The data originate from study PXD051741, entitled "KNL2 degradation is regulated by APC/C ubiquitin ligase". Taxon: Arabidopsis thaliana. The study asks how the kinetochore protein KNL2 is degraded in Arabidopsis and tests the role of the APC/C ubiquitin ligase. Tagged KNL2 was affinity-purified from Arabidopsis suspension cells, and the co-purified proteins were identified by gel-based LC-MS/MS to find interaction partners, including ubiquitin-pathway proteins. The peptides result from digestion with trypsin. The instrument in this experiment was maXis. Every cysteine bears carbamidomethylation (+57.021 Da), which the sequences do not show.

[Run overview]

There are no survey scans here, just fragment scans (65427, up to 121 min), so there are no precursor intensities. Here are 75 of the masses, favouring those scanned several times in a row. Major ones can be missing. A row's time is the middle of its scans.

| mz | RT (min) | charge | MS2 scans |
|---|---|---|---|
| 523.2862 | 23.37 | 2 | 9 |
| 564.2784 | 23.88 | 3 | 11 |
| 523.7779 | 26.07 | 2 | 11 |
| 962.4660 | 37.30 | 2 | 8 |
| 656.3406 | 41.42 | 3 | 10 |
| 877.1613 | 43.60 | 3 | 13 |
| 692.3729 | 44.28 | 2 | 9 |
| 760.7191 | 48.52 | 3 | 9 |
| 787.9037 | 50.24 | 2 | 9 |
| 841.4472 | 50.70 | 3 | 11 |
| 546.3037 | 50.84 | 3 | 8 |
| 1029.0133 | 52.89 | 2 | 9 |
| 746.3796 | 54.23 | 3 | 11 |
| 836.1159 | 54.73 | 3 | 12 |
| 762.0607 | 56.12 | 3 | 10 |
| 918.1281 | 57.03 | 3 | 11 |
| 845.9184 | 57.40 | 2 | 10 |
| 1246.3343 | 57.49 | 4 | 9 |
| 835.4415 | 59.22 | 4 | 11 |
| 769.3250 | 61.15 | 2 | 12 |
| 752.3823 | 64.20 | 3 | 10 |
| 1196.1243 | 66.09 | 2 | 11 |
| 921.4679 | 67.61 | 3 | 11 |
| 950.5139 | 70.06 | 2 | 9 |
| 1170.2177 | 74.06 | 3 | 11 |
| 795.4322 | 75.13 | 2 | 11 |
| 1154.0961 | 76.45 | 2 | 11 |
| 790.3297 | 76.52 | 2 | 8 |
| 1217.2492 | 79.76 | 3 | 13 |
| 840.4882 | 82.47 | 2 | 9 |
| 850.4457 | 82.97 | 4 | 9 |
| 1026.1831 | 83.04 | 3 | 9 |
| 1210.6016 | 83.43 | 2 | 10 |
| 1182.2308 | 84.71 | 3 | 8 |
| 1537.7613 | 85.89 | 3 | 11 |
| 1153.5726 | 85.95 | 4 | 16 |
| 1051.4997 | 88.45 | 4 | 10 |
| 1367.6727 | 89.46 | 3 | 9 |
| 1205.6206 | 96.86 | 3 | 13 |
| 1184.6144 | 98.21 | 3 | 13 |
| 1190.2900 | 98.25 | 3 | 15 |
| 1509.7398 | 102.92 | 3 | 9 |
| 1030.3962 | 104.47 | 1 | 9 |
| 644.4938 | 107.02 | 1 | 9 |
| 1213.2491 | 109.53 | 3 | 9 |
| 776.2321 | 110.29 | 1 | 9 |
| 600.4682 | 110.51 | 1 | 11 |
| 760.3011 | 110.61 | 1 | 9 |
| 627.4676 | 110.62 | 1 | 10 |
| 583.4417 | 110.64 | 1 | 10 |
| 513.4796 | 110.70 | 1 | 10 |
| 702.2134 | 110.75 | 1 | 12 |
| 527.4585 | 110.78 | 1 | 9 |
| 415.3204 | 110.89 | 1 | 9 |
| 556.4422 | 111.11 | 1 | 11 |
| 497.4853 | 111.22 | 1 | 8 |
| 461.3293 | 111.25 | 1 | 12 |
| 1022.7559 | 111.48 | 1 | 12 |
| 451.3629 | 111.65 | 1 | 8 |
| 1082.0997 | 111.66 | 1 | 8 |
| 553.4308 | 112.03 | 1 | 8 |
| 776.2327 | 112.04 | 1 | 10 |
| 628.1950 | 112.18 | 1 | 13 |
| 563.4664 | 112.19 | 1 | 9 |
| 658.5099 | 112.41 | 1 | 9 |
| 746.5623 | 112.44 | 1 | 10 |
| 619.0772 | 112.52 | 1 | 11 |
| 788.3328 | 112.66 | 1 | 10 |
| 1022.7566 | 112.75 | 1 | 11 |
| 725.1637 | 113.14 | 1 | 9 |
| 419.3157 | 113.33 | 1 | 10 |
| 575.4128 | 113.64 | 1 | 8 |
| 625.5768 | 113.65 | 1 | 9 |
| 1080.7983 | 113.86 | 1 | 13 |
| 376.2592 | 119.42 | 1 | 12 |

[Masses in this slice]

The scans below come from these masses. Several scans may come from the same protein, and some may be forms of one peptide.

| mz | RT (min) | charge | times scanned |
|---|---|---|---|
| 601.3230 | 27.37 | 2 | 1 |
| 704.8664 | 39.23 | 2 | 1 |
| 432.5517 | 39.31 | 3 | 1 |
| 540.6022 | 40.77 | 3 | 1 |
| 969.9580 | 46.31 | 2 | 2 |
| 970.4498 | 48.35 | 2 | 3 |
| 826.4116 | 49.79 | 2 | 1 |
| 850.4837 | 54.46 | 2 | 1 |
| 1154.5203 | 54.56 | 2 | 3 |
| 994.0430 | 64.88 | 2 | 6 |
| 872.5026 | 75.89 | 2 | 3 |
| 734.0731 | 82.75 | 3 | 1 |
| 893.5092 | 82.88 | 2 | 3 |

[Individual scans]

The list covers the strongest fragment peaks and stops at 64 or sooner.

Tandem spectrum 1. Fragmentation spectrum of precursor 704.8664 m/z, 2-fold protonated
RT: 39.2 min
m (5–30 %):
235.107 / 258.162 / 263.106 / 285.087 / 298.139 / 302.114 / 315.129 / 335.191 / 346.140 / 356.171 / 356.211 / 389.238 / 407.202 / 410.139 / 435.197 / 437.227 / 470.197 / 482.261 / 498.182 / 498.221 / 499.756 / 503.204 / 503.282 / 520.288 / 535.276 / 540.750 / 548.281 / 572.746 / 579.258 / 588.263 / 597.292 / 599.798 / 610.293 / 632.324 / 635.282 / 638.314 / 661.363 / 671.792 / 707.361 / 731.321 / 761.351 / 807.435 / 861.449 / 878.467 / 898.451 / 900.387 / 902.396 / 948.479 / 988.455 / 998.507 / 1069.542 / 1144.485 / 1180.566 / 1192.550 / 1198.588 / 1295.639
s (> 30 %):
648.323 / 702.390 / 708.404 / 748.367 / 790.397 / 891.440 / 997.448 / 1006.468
Suggested sequence: IPEAHILEMAER 0.99
Source protein: Ribonuclease TUDOR 2 (TSN2, Q9FLT0)
Explained peaks: 648.323 y11^2+, 748.367 y6, 861.449 y7, 998.507 y8, 1198.588 y10, 635.282 y5, 548.281 b5, 535.276 y9^2+, 520.288 a5, 435.197 int. PEAH, 661.363 b6, 298.139 int. PEA, 1180.566 y10-H2O, 499.756 y8^2+, 1295.639 y11, 1069.542 y9, 599.798 y10^2+
Probable co-eluting peptide: DFM[Oxidation]PSDTDFSTK, 2+, precursor 703.79. Ions: 335.191 y3, 410.139 b3, 482.261 y4, 900.387 y8, 997.448 y9, 1144.485 y10

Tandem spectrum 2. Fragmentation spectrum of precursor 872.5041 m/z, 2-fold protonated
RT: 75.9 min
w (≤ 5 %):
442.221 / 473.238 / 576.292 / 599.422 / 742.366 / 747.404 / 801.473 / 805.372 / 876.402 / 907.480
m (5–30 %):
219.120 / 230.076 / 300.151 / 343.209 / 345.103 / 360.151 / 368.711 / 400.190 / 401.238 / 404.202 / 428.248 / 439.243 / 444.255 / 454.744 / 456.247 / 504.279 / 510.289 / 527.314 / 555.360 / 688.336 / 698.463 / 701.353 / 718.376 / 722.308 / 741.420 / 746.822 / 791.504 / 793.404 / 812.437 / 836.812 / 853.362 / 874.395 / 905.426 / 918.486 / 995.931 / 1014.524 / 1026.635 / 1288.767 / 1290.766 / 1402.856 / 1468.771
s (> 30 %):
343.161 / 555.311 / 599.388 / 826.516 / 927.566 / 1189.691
Suggested sequence: DNILVYVTQVPTLLR 0.99
Source protein: Importin beta-like SAD2 (SAD2, F4IRR2)
Explained peaks: 1189.691 y10, 599.388 y5, 343.161 b3, 927.566 y8, 555.311 b5, 826.516 y7, 1026.635 y9, 456.247 b4, 230.076 b2, 1288.767 y11, 698.463 y6, 718.376 b6, 701.353 b6-NH3, 918.486 b8, 428.248 a4

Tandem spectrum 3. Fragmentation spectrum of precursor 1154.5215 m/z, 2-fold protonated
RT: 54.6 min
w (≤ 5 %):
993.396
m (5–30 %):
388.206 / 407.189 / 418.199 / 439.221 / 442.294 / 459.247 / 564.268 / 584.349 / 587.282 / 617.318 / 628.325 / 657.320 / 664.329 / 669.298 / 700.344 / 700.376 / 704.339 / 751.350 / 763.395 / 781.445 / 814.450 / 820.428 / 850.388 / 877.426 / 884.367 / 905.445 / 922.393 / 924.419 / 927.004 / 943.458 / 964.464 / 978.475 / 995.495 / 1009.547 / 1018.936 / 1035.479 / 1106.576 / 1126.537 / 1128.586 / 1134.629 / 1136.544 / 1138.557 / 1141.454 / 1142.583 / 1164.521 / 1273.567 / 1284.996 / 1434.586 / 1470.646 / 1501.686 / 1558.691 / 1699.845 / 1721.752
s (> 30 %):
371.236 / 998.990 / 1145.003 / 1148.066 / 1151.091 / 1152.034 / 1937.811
Suggested sequence: TGIWEYGDIQSDDEDNVPVR 0.90
Source protein: Ribonuclease TUDOR 2 (TSN2, Q9FLT0)
Explained peaks: 371.236 y3, 1937.811 b17, 1035.479 b9, 1558.691 y14, 1273.567 y11, 587.282 b5, 1721.752 y15, 1018.936 y17^2+, 922.393 b8, 943.458 y8, 584.349 y5, 1501.686 y13, 751.350 y13^2+

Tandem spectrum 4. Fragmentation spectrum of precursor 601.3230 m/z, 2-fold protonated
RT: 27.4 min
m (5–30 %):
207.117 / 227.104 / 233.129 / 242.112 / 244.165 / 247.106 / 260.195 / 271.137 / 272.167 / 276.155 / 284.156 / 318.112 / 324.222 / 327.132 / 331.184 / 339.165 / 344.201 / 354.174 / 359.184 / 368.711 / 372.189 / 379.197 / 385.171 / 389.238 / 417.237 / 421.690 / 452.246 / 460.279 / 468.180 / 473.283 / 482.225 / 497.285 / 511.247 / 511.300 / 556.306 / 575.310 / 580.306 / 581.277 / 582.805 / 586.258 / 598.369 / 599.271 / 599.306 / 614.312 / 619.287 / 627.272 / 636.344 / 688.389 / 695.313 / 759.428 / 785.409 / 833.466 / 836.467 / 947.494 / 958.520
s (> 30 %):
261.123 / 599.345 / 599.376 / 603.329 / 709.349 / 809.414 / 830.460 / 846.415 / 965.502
Suggested sequence: DKQAALDALEK 0.99
Source protein: Ribonuclease TUDOR 2 (TSN2, Q9FLT0)
Explained peaks: 830.460 y8, 354.174 b3-H2O, 759.428 y7, 460.279 y4, 958.520 y9, 389.238 y3, 276.155 y2, 372.189 b3, 688.389 y6, 575.310 y5, 227.104 b2-NH3

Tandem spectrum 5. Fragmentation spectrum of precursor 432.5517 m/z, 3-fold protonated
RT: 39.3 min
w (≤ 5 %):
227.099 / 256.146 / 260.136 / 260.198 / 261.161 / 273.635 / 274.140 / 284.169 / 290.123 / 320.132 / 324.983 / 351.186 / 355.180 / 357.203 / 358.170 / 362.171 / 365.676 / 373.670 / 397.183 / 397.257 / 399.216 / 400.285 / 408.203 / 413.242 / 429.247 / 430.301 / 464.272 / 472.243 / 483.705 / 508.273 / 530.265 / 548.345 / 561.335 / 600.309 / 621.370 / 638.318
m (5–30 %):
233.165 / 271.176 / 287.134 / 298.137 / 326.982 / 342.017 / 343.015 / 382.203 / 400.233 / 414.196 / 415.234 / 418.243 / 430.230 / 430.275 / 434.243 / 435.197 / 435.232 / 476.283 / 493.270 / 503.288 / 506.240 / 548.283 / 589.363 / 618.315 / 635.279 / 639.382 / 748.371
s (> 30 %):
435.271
Relative to scan 1, the neutral mass is about 113.08 Da lighter. Recurring here: scan 1's y5 and y6. Shifted by that mass: that scan's b5 to 435.197 (b4 here), b6 to 548.283 (b5 here).
Suggested sequence: PEAHILEMAER 0.99
Source protein: Ribonuclease TUDOR 2 (TSN2, Q9FLT0)
Explained peaks: 748.371 y6, 635.279 y5, 435.197 b4, 506.240 y4, 287.134 y2-NH3, 548.283 b5, 298.137 b3, 358.170 y3-NH3, 365.676 y6-H2O^2+, 530.265 b5-H2O, 227.099 b2

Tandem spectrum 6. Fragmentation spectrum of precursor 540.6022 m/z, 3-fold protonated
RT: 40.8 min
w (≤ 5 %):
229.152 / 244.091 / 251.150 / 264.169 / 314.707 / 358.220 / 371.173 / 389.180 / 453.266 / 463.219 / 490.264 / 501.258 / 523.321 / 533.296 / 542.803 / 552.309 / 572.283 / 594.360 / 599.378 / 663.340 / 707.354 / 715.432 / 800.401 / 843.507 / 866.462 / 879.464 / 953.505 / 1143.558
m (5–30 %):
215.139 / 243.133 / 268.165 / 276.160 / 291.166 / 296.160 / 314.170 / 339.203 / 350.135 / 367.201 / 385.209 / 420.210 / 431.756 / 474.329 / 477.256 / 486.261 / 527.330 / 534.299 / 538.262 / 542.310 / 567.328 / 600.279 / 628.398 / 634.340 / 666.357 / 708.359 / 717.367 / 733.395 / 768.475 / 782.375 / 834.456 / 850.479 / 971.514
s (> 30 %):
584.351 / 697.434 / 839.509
Suggested sequence: DAGEYLHTVTLESGK 0.99
Source protein: Ribonuclease TUDOR 2 (TSN2, Q9FLT0)
Explained peaks: 834.456 y8, 717.367 y13^2+, 971.514 y9, 350.135 int. GEY, 486.261 y9^2+, 291.166 y3, 420.210 y4, 634.340 y6, 708.359 y13-H2O^2+, 477.256 y9-H2O^2+, 542.803 y10^2+, 533.296 y5, 244.091 b3, 463.219 int. GEYL, 953.505 y9-H2O
Probable co-eluting peptide: ELAAIGPALAR, 2+, precursor 541.32. Ions: 243.133 b2, 314.170 b3, 385.209 b4, 527.330 y5, 584.351 y6, 697.434 y7, 768.475 y8, 839.509 y9

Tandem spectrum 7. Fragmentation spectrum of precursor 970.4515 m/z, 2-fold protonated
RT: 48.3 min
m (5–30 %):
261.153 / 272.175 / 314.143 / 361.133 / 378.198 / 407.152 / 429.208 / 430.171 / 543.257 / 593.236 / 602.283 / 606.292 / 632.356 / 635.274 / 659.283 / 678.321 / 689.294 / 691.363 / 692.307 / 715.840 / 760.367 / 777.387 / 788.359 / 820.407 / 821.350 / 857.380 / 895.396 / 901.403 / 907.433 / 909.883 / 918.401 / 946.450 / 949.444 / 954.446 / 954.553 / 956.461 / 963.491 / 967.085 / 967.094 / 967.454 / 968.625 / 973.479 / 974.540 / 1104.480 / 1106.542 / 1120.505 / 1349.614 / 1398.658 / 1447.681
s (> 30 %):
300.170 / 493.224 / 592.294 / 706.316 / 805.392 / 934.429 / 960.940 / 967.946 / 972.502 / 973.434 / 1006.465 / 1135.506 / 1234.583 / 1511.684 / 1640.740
Suggested sequence: IWENYVEGEEVVN[Deamidated]GSSK 0.99
Source protein: Ribonuclease TUDOR 2 (TSN2, Q9FLT0)
Explained peaks: 493.224 y5, 1135.506 y11, 1006.465 y10, 1234.583 y12, 300.170 b2, 592.294 y6, 805.392 b6, 706.316 b5, 973.434 b8-H2O, 1511.684 y14, 1640.740 y15, 934.429 b7, 678.321 a5, 593.236 int. WENY, 691.363 y7, 949.444 y9, 788.359 b6-NH3, 429.208 b3, 689.294 b5-NH3, 378.198 y4, 1447.681 b12, 820.407 y8, 272.175 a2, 543.257 b4, 777.387 a6, 430.171 int. WEN, 1120.505 b9

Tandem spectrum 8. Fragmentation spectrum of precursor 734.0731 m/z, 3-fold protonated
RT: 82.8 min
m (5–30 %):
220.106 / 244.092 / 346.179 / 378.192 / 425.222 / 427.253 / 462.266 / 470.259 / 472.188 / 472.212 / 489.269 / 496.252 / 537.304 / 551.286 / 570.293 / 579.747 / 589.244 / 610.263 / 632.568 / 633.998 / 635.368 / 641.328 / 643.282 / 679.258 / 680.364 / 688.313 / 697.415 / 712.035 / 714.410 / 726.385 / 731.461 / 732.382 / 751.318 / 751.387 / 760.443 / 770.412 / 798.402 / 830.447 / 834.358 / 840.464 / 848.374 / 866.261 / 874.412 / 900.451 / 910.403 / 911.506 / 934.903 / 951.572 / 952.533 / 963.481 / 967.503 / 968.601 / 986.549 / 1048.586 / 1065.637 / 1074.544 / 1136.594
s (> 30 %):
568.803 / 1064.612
Suggested sequence: DLNEIRPILPQLLDEFFK 0.90
Source protein: Importin beta-like SAD2 (SAD2, F4IRR2)
Explained peaks: 568.803 y9^2+, 1064.612 b9, 1136.594 y9, 798.402 y6, 570.293 y4, 986.549 y16^2+, 470.259 int. LNEI

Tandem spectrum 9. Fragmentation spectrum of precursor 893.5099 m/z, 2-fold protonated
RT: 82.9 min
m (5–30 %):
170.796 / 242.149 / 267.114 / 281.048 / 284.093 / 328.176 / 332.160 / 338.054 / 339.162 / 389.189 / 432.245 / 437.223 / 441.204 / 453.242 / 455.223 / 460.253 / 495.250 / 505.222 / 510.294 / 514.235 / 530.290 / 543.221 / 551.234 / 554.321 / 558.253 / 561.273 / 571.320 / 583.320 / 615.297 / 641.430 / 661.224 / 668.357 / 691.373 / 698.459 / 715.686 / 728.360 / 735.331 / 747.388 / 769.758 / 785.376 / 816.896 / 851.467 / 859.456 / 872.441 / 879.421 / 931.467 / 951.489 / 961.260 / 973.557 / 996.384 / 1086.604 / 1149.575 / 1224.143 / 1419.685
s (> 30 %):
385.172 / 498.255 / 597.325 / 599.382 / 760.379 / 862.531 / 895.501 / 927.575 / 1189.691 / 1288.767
Compared with scan 2, this peptide measures about 42.01 Da heavier. Shared peaks include that scan's y5, y6, y8, y10 and y11. Moved by the same mass: that scan's b3 to 385.172, b4 to 498.255, b5 to 597.325, b6 to 760.379.
Suggested sequence: [Acetyl]-DNILVYVTQVPTLLR 0.90
Source protein: Importin beta-like SAD2 (SAD2, F4IRR2)
Explained peaks: 385.172 b3, 498.255 b4, 1189.691 y10, 599.382 y5, 597.325 b5, 927.575 y8, 1288.767 y11, 760.379 b6, 698.459 y6, 859.456 b7

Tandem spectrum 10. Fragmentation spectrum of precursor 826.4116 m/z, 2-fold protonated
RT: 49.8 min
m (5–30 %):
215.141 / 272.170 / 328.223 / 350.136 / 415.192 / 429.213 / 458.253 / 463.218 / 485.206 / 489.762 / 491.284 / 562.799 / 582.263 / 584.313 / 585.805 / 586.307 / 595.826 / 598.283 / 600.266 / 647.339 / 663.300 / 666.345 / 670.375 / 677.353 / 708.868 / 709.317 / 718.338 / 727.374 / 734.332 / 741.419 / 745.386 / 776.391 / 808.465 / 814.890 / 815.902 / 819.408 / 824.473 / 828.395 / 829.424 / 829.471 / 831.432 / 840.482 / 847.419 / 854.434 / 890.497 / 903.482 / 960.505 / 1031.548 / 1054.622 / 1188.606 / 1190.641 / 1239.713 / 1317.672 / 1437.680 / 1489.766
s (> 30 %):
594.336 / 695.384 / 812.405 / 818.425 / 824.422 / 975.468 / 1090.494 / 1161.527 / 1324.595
Suggested sequence: TIIYADYPEQWPR 0.99
Source protein: Importin beta-like SAD2 (SAD2, F4IRR2)
Explained peaks: 812.405 y6, 1324.595 y10, 975.468 y7, 1161.527 y9, 1090.494 y8, 328.223 b3, 1437.680 y11, 677.353 b6, 215.141 b2, 586.307 y4, 463.218 int. IYAD, 491.284 b4, 458.253 y3, 350.136 int. YAD, 272.170 y2

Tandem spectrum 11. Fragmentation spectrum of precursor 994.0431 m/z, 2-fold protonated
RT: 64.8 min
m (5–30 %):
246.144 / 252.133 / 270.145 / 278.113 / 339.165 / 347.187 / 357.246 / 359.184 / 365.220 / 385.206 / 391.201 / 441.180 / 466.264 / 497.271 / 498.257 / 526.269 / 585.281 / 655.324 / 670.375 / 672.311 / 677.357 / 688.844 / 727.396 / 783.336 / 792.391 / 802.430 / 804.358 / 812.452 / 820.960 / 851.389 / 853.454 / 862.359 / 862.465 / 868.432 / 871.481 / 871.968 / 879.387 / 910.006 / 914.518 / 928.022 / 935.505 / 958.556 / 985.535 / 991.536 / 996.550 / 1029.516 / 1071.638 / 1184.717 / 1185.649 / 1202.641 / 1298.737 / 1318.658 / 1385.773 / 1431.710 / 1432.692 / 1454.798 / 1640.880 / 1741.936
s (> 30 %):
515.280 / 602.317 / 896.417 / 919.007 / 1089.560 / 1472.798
Suggested sequence: unknown
Several fragments fit a peptide of similar m/z: YNYLNDLPSLDPELYR, 2+, precursor 992.98. Ions: 278.113 b2, 441.180 b3, 677.357 y5, 783.336 b6, 792.391 y6, 896.417 b7, 1089.560 y9, 1202.641 y10, 1431.710 y12

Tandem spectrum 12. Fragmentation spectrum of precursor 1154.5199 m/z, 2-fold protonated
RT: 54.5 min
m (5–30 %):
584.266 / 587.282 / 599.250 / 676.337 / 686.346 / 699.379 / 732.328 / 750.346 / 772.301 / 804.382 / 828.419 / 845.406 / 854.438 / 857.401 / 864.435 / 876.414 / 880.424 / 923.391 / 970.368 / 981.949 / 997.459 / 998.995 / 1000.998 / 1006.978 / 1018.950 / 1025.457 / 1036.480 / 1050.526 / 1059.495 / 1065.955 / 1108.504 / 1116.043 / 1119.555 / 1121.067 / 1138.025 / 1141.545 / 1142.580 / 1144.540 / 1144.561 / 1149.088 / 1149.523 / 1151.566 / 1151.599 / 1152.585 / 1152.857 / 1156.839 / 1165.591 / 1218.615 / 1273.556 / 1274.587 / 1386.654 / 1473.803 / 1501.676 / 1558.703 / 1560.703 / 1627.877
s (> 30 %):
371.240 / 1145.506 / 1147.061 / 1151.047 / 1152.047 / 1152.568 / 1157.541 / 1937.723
The same precursor as scan 3 and at about the same time. The peaks in common include that scan's b5, y3, y11, y13, y14 and y17^2+.
Suggested sequence: TGIWEYGDIQSDDEDNVPVR 0.99
Source protein: Ribonuclease TUDOR 2 (TSN2, Q9FLT0)
Explained peaks: 371.240 y3, 1145.506 y10, 1558.703 y14, 1018.950 y17^2+, 1273.556 y11, 732.328 b6-H2O, 1386.654 y12, 828.419 y7, 587.282 b5, 1501.676 y13, 750.346 b6, 699.379 y6

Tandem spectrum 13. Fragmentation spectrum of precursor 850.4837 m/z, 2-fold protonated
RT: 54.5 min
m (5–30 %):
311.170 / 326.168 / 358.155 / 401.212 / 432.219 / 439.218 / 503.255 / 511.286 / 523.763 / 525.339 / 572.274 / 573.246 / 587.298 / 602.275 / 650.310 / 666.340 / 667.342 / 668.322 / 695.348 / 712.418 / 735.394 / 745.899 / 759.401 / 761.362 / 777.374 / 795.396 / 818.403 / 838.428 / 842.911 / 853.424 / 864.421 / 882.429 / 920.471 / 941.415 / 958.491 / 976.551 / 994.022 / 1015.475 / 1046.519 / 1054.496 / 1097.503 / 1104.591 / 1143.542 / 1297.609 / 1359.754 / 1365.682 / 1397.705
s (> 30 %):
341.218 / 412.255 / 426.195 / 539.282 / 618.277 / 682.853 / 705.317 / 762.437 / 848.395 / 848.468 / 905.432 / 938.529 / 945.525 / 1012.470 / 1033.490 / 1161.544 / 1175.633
Suggested sequence: LVQALAENVPILYEK 0.90
Source protein: Protein FLOWERING LOCUS D (FLD, Q9CAE3)
Explained peaks: 762.437 y6, 412.255 b4, 1175.633 y10, 938.529 b9, 341.218 b3, 1104.591 y9, 1359.754 y12, 525.339 b5, 439.218 y3

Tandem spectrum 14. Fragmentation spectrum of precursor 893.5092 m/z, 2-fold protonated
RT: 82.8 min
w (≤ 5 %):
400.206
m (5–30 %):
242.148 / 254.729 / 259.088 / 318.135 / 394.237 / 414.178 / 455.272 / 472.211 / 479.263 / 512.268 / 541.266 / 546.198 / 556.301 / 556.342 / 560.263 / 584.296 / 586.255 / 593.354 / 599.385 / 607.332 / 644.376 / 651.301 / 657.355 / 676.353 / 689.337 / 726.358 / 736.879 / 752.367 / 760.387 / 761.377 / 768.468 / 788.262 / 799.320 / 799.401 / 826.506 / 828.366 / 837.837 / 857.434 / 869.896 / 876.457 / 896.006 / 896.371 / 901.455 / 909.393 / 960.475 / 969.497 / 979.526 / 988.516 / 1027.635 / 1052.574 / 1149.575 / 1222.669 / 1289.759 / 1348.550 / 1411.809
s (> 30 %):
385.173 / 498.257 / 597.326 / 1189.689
Suggested sequence: [Acetyl]-DNILVYVTQVPTLLR 0.40
Source protein: Importin beta-like SAD2 (SAD2, F4IRR2), if the peptide is right
Explained peaks: 385.173 b3, 597.326 b5, 1189.689 y10, 498.257 b4, 599.385 y5, 760.387 b6, 455.272 y8-H2O^2+, 826.506 y7

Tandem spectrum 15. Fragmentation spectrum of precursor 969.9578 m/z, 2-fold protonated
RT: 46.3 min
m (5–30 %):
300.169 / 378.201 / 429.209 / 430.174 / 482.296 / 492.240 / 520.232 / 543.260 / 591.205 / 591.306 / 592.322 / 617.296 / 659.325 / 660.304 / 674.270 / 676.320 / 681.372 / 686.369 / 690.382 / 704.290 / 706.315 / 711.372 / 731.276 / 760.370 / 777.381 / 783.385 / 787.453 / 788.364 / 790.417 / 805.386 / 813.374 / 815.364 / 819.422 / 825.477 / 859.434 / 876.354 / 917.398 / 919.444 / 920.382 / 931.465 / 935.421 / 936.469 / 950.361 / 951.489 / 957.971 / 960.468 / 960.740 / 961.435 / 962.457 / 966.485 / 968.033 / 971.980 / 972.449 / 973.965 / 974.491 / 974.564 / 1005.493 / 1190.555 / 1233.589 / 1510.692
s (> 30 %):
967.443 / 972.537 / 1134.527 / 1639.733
Compared with scan 7, this peptide measures about 0.99 Da lighter. The peaks in common include scan 7's b2, b3, b4, b5, b6 and y4. Moved by the same mass: that scan's y5 to 492.240, y6 to 591.306, y7 to 690.382, y8 to 819.422, y10 to 1005.493.
Suggested sequence: IWENYVEGEEVVNGSSK 0.99
Source protein: Ribonuclease TUDOR 2 (TSN2, Q9FLT0)
Explained peaks: 1134.527 y11, 1639.733 y15, 1233.589 y12, 591.306 y6, 1005.493 y10, 492.240 y5, 805.386 b6, 1510.692 y14, 706.315 b5, 300.169 b2, 690.382 y7, 961.435 precursor-NH3^2+, 429.209 b3, 617.296 y12^2+, 378.201 y4, 819.422 y8, 543.260 b4, 788.364 b6-NH3, 430.174 int. WEN, 917.398 b7-NH3

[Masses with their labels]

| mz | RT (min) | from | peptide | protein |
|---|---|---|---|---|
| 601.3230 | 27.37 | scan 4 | DKQAALDALEK | TSN2 |
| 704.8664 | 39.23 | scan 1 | IPEAHILEMAER | TSN2 |
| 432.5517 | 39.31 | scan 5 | PEAHILEMAER | TSN2 |
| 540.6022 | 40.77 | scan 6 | DAGEYLHTVTLESGK | TSN2 |
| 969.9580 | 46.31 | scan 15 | IWENYVEGEEVVNGSSK | TSN2 |
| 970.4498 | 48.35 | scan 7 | IWENYVEGEEVVN[Deamidated]GSSK | TSN2 |
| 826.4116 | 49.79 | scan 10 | TIIYADYPEQWPR | SAD2 |
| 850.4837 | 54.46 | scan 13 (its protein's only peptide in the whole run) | LVQALAENVPILYEK | FLD (rests on one peptide) |
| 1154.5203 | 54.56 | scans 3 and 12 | TGIWEYGDIQSDDEDNVPVR | TSN2 |
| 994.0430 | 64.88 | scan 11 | unknown | - |
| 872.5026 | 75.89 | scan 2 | DNILVYVTQVPTLLR | SAD2 |
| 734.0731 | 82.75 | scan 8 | DLNEIRPILPQLLDEFFK | SAD2 |
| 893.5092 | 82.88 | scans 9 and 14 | [Acetyl]-DNILVYVTQVPTLLR | SAD2 |

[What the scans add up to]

- Scans 1, 3, 4, 5, 6, 7, 12 and 15: 6 peptides of Ribonuclease TUDOR 2 (TSN2, Q9FLT0). These scans cover residues 688-699, 708-724, 867-881, 941-951 and 961-980 of its 985 residues.
- Scans 2, 8, 9 and 10: 3 peptides of Importin beta-like SAD2 (SAD2, F4IRR2). These scans cover residues 95-109, 118-130 and 537-554 of its 1040 residues. Scan 14 may belong here too.